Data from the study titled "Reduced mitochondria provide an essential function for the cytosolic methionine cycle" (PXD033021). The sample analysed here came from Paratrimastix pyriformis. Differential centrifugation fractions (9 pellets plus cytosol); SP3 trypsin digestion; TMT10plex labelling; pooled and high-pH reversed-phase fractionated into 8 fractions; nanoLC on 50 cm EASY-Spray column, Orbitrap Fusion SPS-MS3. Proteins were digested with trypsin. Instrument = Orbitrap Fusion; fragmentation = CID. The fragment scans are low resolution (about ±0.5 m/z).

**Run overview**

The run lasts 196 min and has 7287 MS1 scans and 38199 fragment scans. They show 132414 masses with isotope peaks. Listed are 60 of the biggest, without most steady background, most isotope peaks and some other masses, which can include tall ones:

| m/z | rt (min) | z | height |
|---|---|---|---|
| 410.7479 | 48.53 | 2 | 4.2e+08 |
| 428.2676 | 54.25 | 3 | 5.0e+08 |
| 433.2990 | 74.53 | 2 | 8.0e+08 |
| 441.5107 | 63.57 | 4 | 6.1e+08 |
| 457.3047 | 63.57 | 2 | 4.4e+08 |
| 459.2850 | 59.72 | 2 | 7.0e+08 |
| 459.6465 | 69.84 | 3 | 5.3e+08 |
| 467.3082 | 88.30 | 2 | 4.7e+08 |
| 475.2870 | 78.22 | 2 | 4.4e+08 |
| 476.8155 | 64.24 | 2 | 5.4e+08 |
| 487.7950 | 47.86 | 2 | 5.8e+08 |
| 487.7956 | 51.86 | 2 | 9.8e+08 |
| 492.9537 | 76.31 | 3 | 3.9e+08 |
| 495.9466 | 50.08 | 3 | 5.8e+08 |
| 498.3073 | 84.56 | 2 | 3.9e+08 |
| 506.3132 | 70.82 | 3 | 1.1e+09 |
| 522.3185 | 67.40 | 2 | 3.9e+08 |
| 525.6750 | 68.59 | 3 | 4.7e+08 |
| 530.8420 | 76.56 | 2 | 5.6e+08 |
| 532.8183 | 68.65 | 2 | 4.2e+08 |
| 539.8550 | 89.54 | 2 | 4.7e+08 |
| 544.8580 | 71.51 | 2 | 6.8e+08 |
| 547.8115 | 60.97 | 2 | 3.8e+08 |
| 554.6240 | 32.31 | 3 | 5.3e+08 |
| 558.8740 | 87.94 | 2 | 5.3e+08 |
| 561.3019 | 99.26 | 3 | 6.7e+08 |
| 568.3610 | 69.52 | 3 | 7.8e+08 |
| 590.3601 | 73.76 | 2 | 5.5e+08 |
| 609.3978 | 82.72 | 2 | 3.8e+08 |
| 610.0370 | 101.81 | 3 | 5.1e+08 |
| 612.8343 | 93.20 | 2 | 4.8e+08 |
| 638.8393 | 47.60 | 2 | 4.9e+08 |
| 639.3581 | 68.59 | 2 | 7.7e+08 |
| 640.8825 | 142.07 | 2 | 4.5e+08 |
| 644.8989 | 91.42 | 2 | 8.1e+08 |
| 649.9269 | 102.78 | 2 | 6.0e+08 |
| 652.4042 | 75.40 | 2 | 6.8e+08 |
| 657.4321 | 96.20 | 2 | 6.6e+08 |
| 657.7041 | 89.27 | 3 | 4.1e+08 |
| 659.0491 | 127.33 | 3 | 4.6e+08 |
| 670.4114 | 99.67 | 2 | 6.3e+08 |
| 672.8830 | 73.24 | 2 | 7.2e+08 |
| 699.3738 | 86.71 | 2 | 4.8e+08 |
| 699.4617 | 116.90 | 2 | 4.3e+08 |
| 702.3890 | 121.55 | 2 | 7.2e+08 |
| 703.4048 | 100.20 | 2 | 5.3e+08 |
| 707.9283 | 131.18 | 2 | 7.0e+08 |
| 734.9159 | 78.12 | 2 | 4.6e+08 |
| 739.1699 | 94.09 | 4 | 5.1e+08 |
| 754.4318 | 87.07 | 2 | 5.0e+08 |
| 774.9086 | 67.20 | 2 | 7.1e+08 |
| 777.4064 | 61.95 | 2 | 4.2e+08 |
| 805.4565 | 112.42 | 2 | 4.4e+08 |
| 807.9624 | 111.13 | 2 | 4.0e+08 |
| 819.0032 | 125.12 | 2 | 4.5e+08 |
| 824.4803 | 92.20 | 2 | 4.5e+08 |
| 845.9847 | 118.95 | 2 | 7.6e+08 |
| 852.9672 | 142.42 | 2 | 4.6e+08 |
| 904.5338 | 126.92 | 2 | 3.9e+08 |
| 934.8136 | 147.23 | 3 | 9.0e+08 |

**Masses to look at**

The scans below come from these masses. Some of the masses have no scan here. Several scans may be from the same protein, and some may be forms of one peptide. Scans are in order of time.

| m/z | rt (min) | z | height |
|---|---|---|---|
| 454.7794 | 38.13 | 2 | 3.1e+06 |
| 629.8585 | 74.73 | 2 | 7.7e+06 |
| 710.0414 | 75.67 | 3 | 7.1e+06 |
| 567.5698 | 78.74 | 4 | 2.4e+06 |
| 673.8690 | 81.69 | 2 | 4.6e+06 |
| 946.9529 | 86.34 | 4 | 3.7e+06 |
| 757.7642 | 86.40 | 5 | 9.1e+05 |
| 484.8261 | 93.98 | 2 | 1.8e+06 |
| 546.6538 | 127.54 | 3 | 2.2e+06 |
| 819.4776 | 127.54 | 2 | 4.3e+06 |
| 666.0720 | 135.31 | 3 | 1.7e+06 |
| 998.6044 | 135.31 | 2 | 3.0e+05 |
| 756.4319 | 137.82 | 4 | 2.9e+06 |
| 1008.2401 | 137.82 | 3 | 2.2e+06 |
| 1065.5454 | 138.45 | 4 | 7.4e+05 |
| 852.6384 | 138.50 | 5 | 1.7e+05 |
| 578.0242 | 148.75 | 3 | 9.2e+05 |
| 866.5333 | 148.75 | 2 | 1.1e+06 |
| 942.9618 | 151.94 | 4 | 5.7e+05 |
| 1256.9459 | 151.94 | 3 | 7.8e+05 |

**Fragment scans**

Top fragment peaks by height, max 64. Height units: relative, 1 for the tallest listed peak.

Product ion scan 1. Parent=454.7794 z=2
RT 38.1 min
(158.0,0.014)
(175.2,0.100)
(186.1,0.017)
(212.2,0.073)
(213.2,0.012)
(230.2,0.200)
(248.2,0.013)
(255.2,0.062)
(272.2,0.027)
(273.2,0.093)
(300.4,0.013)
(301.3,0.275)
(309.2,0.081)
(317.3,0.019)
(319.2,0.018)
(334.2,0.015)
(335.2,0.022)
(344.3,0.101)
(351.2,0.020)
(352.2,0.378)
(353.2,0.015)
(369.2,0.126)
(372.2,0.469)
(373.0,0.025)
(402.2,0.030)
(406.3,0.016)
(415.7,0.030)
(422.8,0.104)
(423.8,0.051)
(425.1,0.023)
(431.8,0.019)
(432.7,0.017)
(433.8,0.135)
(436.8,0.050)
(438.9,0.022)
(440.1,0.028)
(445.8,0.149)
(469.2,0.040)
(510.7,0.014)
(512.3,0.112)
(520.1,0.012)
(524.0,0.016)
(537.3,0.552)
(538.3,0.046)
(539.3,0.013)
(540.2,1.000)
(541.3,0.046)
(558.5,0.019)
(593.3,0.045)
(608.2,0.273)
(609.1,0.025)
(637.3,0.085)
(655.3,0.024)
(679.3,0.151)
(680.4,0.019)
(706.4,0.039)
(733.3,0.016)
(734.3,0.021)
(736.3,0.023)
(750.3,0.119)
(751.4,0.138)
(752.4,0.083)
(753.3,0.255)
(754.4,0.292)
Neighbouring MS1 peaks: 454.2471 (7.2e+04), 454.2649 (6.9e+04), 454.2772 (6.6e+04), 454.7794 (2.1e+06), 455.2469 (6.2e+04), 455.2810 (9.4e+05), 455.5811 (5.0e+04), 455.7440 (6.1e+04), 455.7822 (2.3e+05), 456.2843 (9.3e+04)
Proposed peptide: [+229.1629]-AAPAPPR, 0.99
Protein: Myb-like domain-containing protein (PAPYR_9068, A0ABQ8U989)
Fragment annotation: 540.2 b4 | 537.3 y5 | 372.2 b2 | 352.2 y3-17 | 301.3 b1 | 608.2 y6 | 445.8 precursor-18(2+) | 369.2 y3 | 512.3 a4 | 344.3 a2 | 175.2 y1 | 273.2 a1 | 637.3 b5 | 255.2 y2-17 | 541.3 b4 iso1 | 538.3 y5 iso1 | 469.2 b3 | 706.4 a6 | 440.1 y4 | 272.2 y2 | 609.1 y6 iso1 | 734.3 b6 | 353.2 y3-17 iso1

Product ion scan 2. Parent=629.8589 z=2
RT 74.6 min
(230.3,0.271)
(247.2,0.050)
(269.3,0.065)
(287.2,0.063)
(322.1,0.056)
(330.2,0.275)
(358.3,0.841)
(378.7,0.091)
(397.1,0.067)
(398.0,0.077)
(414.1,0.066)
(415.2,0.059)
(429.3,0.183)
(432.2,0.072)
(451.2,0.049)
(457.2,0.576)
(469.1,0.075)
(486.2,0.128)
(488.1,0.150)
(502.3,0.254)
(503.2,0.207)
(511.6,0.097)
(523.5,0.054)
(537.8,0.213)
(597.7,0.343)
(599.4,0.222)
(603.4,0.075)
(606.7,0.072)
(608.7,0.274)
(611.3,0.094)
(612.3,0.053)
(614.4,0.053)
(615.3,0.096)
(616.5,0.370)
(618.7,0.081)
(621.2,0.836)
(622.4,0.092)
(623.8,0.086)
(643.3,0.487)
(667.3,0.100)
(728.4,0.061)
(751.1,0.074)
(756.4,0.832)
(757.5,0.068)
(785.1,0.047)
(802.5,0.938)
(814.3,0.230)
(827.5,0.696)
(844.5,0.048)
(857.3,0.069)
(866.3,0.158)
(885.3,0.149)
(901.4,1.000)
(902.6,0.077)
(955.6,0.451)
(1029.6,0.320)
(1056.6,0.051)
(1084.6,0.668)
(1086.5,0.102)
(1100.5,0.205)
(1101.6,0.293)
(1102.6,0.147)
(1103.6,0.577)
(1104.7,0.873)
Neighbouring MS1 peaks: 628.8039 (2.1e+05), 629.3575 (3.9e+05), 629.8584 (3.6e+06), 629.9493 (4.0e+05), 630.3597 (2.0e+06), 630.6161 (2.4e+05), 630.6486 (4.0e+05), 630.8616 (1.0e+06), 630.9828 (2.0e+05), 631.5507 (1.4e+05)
Proposed peptide: [+229.1629]-QVWLAQER, 0.99
Protein: DNA polymerase phi (PAPYR_5822, A0ABQ8UJM9)
Fragment annotation: 901.4 y7 | 802.5 y6 | 358.3 b1 | 621.2 precursor-18(2+) | 756.4 b4 | 827.5 b5 | 1084.6 b7 | 457.2 b2 | 643.3 b3 | 955.6 b6 | 616.5 y5 | 330.2 a1 | 429.3 a2 | 486.2 y4-17 | 615.3 a3 | 432.2 y3 | 757.5 b4 iso1 | 414.1 y3-18 | 287.2 y2-17 | 728.4 a4 | 1056.6 a7 | 451.2 y7(2+)

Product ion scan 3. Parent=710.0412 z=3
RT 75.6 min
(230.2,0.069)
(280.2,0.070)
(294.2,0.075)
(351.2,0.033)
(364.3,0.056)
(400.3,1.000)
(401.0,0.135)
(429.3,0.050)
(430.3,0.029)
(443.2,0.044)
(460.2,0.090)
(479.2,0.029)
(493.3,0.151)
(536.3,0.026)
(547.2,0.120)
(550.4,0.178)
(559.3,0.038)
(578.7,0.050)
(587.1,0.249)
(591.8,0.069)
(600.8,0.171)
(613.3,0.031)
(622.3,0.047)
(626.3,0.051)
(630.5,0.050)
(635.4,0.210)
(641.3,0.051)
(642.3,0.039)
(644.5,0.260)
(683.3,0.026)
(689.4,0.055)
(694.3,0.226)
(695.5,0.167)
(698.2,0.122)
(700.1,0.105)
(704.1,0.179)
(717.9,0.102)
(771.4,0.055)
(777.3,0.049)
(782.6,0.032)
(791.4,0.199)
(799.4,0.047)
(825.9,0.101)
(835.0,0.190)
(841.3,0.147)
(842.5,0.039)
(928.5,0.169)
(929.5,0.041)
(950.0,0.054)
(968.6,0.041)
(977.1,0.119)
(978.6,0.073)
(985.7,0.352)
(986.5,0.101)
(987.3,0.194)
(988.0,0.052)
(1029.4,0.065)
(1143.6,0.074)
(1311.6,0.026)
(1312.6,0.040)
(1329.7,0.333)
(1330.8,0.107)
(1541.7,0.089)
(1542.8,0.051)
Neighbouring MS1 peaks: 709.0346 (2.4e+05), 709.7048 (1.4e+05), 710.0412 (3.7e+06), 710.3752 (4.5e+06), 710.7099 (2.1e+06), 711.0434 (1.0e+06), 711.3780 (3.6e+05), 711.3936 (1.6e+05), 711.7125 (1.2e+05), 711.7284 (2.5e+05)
Proposed peptide: [+229.1629]-K[+229.1629]PDGENTSFFSPSTR, 0.99
Protein: Uncharacterized protein (PAPYR_5092, A0ABQ8UII7)
Fragment annotation: 400.3 b3(2+) | 985.7 b5 | 1329.7 y12 | 644.5 b8(2+) | 694.3 y6 | 635.4 b8-18(2+) | 791.4 b10(2+) | 835.0 b11(2+) | 704.1 precursor-18(3+) | 550.4 b6(2+) | 600.8 b7(2+) | 928.5 y8 | 493.3 b5(2+) | 841.3 y7 | 547.2 y5 | 1330.8 y12 iso1 | 717.9 b9(2+) | 825.9 b11-18(2+) | 460.2 y4 | 1541.7 y14 | 294.2 b1(2+) | 1143.6 y10 | 591.8 b7-18(2+) | 1029.4 y9 | 1542.8 y14 iso1 | 799.4 b3 | 443.2 y4-17 | 929.5 y8 iso1 | 1312.6 y12-17 | 842.5 y7 iso1 | 559.3 a1 | 1311.6 y12-18

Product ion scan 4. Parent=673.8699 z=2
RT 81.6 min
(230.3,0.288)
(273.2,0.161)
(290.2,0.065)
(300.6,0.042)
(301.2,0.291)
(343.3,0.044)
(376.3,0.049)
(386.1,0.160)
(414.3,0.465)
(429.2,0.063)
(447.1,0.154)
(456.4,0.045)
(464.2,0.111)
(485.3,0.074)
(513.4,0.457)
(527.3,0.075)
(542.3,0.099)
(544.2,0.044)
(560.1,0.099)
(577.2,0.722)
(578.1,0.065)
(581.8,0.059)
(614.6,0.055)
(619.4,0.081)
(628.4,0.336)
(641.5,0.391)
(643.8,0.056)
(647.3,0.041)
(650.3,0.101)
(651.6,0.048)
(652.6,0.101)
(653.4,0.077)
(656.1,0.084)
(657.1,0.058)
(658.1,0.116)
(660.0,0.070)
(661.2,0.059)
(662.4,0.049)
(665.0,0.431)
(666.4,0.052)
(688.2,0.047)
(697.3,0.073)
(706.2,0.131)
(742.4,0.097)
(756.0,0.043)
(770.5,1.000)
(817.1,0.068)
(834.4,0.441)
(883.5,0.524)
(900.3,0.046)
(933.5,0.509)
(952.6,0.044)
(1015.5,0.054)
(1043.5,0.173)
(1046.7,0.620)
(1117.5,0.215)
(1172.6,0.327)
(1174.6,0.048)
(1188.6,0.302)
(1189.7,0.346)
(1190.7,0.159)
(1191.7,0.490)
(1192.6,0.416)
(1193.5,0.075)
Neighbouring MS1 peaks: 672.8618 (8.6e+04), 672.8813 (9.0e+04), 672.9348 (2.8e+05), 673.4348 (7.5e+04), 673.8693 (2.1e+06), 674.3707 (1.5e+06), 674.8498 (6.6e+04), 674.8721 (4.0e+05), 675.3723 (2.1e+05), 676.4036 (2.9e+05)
Proposed peptide: [+229.1629]-ALVQELC[+57.0215]ER, 0.99
Protein: Myb-like domain-containing protein (PAPYR_9068, A0ABQ8U989)
Fragment annotation: 770.5 b5 | 577.2 y4 | 1046.7 y8 | 883.5 b6 | 933.5 y7 | 414.3 b2 | 513.4 b3 | 834.4 y6 | 665.0 precursor-18(2+) | 641.5 b4 | 1172.6 b8 | 301.2 b1 | 1043.5 b7 | 273.2 a1 | 447.1 y3-17 | 706.2 y5 | 464.2 y3 | 485.3 a3 | 578.1 y4 iso1 | 1015.5 a7

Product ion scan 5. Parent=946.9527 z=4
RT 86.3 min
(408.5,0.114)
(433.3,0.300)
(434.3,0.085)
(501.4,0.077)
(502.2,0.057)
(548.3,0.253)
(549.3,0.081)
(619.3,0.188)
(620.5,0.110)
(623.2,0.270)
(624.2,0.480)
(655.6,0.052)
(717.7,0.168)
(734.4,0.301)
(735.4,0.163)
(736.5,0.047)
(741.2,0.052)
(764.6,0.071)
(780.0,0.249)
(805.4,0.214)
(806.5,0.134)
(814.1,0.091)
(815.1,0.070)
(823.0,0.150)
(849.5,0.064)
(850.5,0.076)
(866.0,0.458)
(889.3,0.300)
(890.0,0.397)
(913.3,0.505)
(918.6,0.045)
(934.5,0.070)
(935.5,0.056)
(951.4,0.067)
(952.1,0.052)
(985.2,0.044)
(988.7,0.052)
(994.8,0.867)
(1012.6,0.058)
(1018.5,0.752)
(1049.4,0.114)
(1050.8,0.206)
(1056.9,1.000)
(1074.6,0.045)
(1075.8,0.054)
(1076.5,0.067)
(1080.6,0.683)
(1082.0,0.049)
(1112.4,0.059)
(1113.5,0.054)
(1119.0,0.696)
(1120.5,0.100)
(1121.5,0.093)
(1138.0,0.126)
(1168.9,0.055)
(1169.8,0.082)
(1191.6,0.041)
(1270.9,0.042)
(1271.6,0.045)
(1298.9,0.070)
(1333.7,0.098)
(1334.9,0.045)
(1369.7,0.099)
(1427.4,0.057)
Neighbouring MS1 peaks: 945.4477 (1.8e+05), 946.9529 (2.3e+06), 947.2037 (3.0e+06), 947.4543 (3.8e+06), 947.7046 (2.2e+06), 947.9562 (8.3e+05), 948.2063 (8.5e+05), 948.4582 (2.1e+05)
Proposed peptide: [+229.1629]-LK[+229.1629]DADEDPNAVAHEADADEEAADEADADGK[+229.1629], 0.99
Protein: Myb-like domain-containing protein (PAPYR_9068, A0ABQ8U989)
Fragment annotation: 734.4 y5 | 433.3 y2 | 889.3 b21(3+) | 623.2 b7(2+) | 548.3 y3 | 805.4 y6 | 619.3 y4 | 735.4 y5 iso1 | 806.5 y6 iso1 | 1049.4 y8 | 408.5 b3(2+) | 1120.5 y9 | 814.1 b11(2+) | 434.3 y2 iso1 | 549.3 y3 iso1 | 501.4 b5(2+) | 764.6 b10(2+) | 934.5 y7 | 849.5 b12(2+) | 1191.6 y10

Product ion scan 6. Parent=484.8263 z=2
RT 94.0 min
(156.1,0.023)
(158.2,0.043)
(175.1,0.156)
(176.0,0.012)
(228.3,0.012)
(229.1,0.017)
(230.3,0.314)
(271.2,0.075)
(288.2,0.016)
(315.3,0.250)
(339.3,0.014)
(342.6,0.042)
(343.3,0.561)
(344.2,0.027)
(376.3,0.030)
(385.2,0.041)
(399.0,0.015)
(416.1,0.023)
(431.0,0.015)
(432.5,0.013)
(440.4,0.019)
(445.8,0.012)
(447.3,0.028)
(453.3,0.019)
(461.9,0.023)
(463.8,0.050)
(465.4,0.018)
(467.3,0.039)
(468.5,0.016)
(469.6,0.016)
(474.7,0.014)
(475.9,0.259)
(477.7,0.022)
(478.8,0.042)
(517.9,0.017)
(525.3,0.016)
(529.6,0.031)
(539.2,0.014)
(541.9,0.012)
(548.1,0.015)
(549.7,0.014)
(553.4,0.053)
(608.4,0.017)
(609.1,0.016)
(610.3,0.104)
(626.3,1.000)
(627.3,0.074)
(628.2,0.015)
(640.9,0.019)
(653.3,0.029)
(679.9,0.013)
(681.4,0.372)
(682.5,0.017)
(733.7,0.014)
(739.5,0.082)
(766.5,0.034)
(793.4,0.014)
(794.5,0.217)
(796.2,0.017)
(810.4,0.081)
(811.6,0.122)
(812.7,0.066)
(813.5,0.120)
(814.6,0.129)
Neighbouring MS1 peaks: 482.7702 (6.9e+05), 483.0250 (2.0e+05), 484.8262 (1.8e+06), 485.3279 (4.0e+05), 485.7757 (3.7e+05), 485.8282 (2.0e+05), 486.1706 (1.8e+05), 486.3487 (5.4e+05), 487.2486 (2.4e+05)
Proposed peptide: [+229.1629]-LPLGALR, 0.99
Protein: DNA polymerase phi (PAPYR_5822, A0ABQ8UJM9)
Fragment annotation: 626.3 y6 | 343.3 b1 | 681.4 b5 | 475.9 precursor-18(2+) | 315.3 a1 | 794.5 b6 | 175.1 y1 | 610.3 b4 | 271.2 y2-17 | 627.3 y6 iso1 | 553.4 b3 | 158.2 y1-17 | 766.5 a6 | 653.3 a5 | 416.1 y4 | 682.5 b5 iso1

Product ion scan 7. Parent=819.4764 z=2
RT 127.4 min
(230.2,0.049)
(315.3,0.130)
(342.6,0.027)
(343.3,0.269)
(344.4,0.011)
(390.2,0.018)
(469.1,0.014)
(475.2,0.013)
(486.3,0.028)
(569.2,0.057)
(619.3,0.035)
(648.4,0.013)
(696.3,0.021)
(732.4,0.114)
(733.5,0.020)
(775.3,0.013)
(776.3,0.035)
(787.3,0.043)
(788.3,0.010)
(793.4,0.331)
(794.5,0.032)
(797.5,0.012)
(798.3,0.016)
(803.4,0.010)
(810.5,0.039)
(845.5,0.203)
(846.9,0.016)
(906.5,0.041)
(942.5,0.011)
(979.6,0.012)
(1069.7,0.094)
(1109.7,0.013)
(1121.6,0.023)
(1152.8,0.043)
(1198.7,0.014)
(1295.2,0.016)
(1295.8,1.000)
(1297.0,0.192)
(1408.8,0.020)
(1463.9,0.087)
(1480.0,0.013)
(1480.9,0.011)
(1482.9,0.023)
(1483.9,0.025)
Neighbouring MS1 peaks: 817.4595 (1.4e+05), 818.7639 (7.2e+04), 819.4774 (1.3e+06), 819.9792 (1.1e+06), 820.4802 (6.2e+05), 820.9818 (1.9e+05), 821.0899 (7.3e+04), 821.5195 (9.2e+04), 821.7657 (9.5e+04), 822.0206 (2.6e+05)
Proposed peptide: [+229.1629]-IPEYIPPLPVDR, 0.99
Protein: Myb-like domain-containing protein (PAPYR_9068, A0ABQ8U989)
Fragment annotation: 1295.8 y11 | 793.4 y7 | 343.3 b1 | 845.5 b5 | 315.3 a1 | 732.4 b4 | 1069.7 y9 | 1463.9 b11 | 569.2 b3 | 1152.8 b8 | 906.5 y8 | 810.5 precursor-18(2+) | 776.3 y7-17 | 794.5 y7 iso1 | 486.3 y4 | 696.3 y6 | 733.5 b4 iso1

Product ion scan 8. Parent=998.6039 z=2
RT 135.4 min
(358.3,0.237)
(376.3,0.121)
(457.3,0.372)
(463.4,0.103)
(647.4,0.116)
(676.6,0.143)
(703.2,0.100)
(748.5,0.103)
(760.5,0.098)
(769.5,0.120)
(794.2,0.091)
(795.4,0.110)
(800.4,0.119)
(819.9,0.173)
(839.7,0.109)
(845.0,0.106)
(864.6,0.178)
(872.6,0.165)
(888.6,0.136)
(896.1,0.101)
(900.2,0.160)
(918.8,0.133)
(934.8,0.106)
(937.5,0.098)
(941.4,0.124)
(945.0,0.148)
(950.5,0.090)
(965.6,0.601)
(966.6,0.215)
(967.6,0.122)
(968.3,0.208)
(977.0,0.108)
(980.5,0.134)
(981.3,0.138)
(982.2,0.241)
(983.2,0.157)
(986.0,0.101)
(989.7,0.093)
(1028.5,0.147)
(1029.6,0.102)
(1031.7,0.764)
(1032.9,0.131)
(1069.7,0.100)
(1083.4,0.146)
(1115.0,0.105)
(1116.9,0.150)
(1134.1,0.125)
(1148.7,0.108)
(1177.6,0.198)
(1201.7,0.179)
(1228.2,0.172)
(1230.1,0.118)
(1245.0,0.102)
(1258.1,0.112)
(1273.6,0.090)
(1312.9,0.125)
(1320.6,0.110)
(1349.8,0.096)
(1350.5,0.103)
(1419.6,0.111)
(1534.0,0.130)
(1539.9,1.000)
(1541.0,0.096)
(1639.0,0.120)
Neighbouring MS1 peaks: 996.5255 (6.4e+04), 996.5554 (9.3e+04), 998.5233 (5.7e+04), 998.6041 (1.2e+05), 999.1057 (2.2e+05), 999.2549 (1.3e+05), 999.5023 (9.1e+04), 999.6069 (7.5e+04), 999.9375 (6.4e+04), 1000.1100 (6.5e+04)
Proposed peptide: [+229.1629]-QVPLQGLPWTAISK[+229.1629], 0.99
Protein: Myb-like domain-containing protein (PAPYR_9068, A0ABQ8U989)
Fragment annotation: 1539.9 y12 | 1031.7 y7 | 965.6 b7 | 457.3 b2 | 358.3 b1 | 966.6 b7 iso1 | 1201.7 y9 | 1534.0 b12 | 376.3 y1 | 1639.0 y13 | 647.4 y4 | 795.4 b5 | 748.5 y5 | 463.4 y2 | 1541.0 y12 iso1 | 1349.8 b10 | 989.7 precursor-18(2+)

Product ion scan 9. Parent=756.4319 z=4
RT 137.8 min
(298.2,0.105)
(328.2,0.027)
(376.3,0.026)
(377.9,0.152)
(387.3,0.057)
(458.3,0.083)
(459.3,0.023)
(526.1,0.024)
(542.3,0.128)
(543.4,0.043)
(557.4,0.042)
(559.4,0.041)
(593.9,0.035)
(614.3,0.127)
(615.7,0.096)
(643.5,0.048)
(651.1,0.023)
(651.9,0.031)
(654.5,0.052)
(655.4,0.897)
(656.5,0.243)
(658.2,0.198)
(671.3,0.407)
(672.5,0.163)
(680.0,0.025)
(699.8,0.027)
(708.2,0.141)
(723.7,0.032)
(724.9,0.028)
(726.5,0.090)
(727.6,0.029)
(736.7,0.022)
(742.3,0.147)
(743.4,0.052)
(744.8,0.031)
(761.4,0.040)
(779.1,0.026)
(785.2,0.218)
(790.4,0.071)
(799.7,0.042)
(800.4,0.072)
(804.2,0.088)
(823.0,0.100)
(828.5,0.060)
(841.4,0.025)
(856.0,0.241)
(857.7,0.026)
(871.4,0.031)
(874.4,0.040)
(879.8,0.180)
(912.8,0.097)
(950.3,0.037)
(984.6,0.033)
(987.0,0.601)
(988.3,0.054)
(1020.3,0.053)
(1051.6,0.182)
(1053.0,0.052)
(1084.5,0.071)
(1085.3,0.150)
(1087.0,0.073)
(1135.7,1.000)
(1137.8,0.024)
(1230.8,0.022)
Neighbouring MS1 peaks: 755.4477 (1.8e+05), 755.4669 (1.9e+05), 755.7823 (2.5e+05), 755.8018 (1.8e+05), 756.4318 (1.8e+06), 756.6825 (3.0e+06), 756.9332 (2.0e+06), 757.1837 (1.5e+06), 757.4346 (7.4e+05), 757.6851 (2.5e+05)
Proposed peptide: [+229.1629]-LAGALVPAEPQGGPHPAFVELAGGVAVLR, 0.99
Protein: DNA polymerase phi (PAPYR_5822, A0ABQ8UJM9)
Fragment annotation: 655.4 b5 | 987.0 y20(2+) | 671.3 y7 | 656.5 b5 iso1 | 658.2 y20(3+) | 1051.6 b9 | 672.5 y7 iso1 | 377.9 b6(2+) | 742.3 y8 | 542.3 b4 | 614.3 y6 | 726.5 a6 | 458.3 y4 | 1084.5 b20(2+) | 387.3 y3 | 743.4 y8 iso1 | 543.4 b4 iso1 | 557.4 y5 | 984.6 y10 | 699.8 y14(2+) | 459.3 y4 iso1 | 1230.8 y12

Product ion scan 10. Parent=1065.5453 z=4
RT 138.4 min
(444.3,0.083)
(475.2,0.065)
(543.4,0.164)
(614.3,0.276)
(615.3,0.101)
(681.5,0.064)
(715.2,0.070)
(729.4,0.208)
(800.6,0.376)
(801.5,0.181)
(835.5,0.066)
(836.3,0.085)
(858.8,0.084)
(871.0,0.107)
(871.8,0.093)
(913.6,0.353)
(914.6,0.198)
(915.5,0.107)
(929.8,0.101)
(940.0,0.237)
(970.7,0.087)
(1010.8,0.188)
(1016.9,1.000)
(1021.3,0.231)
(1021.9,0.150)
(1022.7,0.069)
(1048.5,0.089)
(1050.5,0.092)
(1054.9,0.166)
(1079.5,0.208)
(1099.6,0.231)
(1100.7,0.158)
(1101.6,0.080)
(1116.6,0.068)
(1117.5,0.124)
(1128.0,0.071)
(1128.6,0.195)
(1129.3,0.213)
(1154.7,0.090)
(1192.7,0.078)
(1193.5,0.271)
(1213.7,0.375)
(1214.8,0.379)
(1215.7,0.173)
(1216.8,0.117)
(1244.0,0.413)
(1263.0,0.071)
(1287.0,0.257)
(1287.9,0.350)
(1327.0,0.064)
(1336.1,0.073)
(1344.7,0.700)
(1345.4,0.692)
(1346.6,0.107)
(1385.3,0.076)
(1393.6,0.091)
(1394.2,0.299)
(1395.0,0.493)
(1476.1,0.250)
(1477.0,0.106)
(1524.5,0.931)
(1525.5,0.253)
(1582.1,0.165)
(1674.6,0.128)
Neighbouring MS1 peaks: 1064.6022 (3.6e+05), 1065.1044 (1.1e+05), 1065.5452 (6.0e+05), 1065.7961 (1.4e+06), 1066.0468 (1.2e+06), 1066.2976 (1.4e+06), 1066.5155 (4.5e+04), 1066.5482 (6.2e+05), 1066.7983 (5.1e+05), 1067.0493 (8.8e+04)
Proposed peptide: [+229.1629]-TLVAWLGENPYVDSTEVDYHAAQQVLNRPTGEISTR, 0.99
Protein: Myb-like domain-containing protein (PAPYR_9068, A0ABQ8U989)
Fragment annotation: 1395.0 b23(2+) | 800.6 b5 | 1213.7 b9 | 913.6 b6 | 614.3 b4 | 1287.0 y23(2+) or b21-18(2+) | 1021.3 y18(2+) | 1099.6 b8 | 914.6 b6 iso1 | 801.5 b5 iso1 | 543.4 b3 | 1100.7 b8 iso1 | 871.0 y16(2+) | 615.3 b4 iso1 | 929.8 y25(3+) | 1393.6 y25(2+) | 970.7 b7 | 444.3 b2 | 1192.7 y21(2+) | 1116.6 y30(3+) | 835.5 y15(2+) | 681.5 y18(3+)

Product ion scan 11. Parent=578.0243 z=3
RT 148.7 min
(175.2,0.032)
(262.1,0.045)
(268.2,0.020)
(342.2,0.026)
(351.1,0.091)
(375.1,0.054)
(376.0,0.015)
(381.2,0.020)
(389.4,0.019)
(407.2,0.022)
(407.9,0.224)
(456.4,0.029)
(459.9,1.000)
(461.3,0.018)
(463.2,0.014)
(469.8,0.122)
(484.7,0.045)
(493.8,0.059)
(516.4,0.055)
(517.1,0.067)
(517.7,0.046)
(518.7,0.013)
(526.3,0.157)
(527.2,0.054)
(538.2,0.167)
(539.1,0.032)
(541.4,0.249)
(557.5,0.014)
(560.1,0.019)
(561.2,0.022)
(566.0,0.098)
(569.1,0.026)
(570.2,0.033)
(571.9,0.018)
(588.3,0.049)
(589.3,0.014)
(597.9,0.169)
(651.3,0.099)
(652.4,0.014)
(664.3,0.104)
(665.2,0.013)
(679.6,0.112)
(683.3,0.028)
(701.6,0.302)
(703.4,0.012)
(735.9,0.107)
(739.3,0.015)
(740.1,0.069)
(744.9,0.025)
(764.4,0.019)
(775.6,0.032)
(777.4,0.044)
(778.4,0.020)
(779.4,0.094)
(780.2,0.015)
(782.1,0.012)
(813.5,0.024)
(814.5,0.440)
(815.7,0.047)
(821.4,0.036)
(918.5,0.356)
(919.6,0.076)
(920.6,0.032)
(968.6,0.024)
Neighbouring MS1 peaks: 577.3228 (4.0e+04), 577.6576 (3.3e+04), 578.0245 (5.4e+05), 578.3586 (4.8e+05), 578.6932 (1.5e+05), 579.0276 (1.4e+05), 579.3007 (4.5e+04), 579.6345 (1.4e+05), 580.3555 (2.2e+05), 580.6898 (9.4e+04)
Proposed peptide: [+229.1629]-AVSTLLPGLLYISR, 0.99
Protein: DNA polymerase phi (PAPYR_5822, A0ABQ8UJM9)
Fragment annotation: 459.9 y8(2+) | 814.5 b6 | 918.5 y8 | 701.6 b5 | 541.4 b9(2+) | 407.9 b6(2+) | 597.9 b10(2+) | 538.2 y4 | 679.6 b11(2+) | 735.9 b12(2+) | 651.3 y5 | 779.4 b13(2+) | 351.1 b5(2+) | 919.6 y8 iso1 | 516.4 y9(2+) | 375.1 y3 | 588.3 b4 | 815.7 b6 iso1 | 484.7 b8(2+) | 262.1 y2 | 821.4 y7 | 570.2 b4-18 | 175.2 y1 | 539.1 y4 iso1 | 456.4 b7(2+) | 683.3 b5-18 | 968.6 b8 | 376.0 y3 iso1 | 652.4 y5 iso1 | 589.3 b4 iso1

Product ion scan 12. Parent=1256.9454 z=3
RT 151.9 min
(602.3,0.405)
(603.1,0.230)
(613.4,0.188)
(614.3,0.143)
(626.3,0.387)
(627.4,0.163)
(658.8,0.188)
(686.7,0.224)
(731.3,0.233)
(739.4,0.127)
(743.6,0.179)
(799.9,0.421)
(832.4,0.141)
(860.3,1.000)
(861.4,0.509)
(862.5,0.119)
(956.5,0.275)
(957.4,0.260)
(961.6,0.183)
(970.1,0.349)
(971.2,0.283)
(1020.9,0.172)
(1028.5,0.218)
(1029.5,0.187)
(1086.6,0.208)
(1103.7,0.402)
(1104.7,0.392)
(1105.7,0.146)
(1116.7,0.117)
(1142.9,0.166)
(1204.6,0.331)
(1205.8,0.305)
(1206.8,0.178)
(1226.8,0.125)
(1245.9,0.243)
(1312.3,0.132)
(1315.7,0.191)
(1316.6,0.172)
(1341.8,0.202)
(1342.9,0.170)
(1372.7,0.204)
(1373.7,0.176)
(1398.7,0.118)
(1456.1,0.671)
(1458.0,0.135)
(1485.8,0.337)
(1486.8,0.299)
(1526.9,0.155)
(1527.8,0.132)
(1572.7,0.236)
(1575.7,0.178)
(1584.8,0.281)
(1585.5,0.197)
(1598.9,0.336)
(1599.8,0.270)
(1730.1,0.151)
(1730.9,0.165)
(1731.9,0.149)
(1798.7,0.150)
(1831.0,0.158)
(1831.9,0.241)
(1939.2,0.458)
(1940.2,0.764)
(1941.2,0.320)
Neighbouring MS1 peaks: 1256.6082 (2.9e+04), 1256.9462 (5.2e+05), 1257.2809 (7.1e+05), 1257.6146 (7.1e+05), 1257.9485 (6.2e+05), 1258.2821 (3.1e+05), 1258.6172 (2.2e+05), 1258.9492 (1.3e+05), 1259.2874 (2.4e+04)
Proposed peptide: [+229.1629]-AWDEEPASEAGLLMTPEDAANHTFGC[+57.0215]LPLGALR, 0.99
Protein: DNA polymerase phi (PAPYR_5822, A0ABQ8UJM9)
Fragment annotation: 860.3 b5 | 861.4 b5 iso1 | 1939.2 y18 | 602.3 b3 | 1103.7 y10 | 626.3 y6 | 970.1 y18(2+) | 1485.8 b12 | 1598.9 b13 | 1204.6 y11 | 1205.8 y11 iso1 | 1486.8 b12 iso1 | 956.5 y9 | 1599.8 b13 iso1 | 1572.7 b27(2+) | 731.3 b4 | 1028.5 b7 | 1372.7 b11 | 1341.8 y12 | 1315.7 b10 | 1373.7 b11 iso1 | 1020.9 y19(2+) | 1316.6 b10 iso1 | 1342.9 y12 iso1 | 1142.9 y21(2+) | 627.4 y6 iso1 | 1831.0 b15 | 1526.9 y14 | 832.4 a5 | 1527.8 y14 iso1 | 739.4 y7

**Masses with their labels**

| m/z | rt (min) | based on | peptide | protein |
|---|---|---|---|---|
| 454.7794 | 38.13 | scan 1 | [+229.1629]-AAPAPPR | Myb-like domain-containing protein (A0ABQ8U989) |
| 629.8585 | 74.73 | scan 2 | [+229.1629]-QVWLAQER | DNA polymerase phi (A0ABQ8UJM9) |
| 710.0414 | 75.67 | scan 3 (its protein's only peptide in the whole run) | [+229.1629]-K[+229.1629]PDGENTSFFSPSTR | Uncharacterized protein (A0ABQ8UII7) (rests on one peptide) |
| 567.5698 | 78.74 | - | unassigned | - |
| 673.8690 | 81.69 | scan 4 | [+229.1629]-ALVQELC[+57.0215]ER | Myb-like domain-containing protein (A0ABQ8U989) |
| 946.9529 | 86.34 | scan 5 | [+229.1629]-LK[+229.1629]DADEDPNAVAHEADADEEAADEADADGK[+229.1629] | Myb-like domain-containing protein (A0ABQ8U989) |
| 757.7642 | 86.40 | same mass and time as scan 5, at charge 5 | [+229.1629]-LK[+229.1629]DADEDPNAVAHEADADEEAADEADADGK[+229.1629] | Myb-like domain-containing protein (A0ABQ8U989) |
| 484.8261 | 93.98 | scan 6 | [+229.1629]-LPLGALR | DNA polymerase phi (A0ABQ8UJM9) |
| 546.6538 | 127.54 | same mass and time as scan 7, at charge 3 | [+229.1629]-IPEYIPPLPVDR | Myb-like domain-containing protein (A0ABQ8U989) |
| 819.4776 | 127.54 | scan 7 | [+229.1629]-IPEYIPPLPVDR | Myb-like domain-containing protein (A0ABQ8U989) |
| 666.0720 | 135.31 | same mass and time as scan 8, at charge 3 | [+229.1629]-QVPLQGLPWTAISK[+229.1629] | Myb-like domain-containing protein (A0ABQ8U989) |
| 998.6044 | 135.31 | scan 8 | [+229.1629]-QVPLQGLPWTAISK[+229.1629] | Myb-like domain-containing protein (A0ABQ8U989) |
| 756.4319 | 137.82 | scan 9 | [+229.1629]-LAGALVPAEPQGGPHPAFVELAGGVAVLR | DNA polymerase phi (A0ABQ8UJM9) |
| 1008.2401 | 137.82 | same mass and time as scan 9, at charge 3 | [+229.1629]-LAGALVPAEPQGGPHPAFVELAGGVAVLR | DNA polymerase phi (A0ABQ8UJM9) |
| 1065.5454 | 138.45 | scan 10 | [+229.1629]-TLVAWLGENPYVDSTEVDYHAAQQVLNRPTGEISTR | Myb-like domain-containing protein (A0ABQ8U989) |
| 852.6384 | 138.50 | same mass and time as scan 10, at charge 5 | [+229.1629]-TLVAWLGENPYVDSTEVDYHAAQQVLNRPTGEISTR | Myb-like domain-containing protein (A0ABQ8U989) |
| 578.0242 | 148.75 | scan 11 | [+229.1629]-AVSTLLPGLLYISR | DNA polymerase phi (A0ABQ8UJM9) |
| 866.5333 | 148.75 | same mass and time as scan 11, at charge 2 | [+229.1629]-AVSTLLPGLLYISR | DNA polymerase phi (A0ABQ8UJM9) |
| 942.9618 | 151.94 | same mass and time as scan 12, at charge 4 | [+229.1629]-AWDEEPASEAGLLMTPEDAANHTFGC[+57.0215]LPLGALR | DNA polymerase phi (A0ABQ8UJM9) |
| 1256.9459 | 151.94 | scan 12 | [+229.1629]-AWDEEPASEAGLLMTPEDAANHTFGC[+57.0215]LPLGALR | DNA polymerase phi (A0ABQ8UJM9) |

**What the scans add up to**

- Scans 1, 4, 5, 7, 8 and 10: 6 peptides of Myb-like domain-containing protein (PAPYR_9068, A0ABQ8U989). These scans cover residues 77-85, 182-195, 227-262, 347-388 and 489-495 of its 704 residues.
- Scans 2, 6, 9, 11 and 12: 5 peptides of DNA polymerase phi (PAPYR_5822, A0ABQ8UJM9). These scans cover residues 843-856, 899-939 and 1112-1140 of its 1411 residues.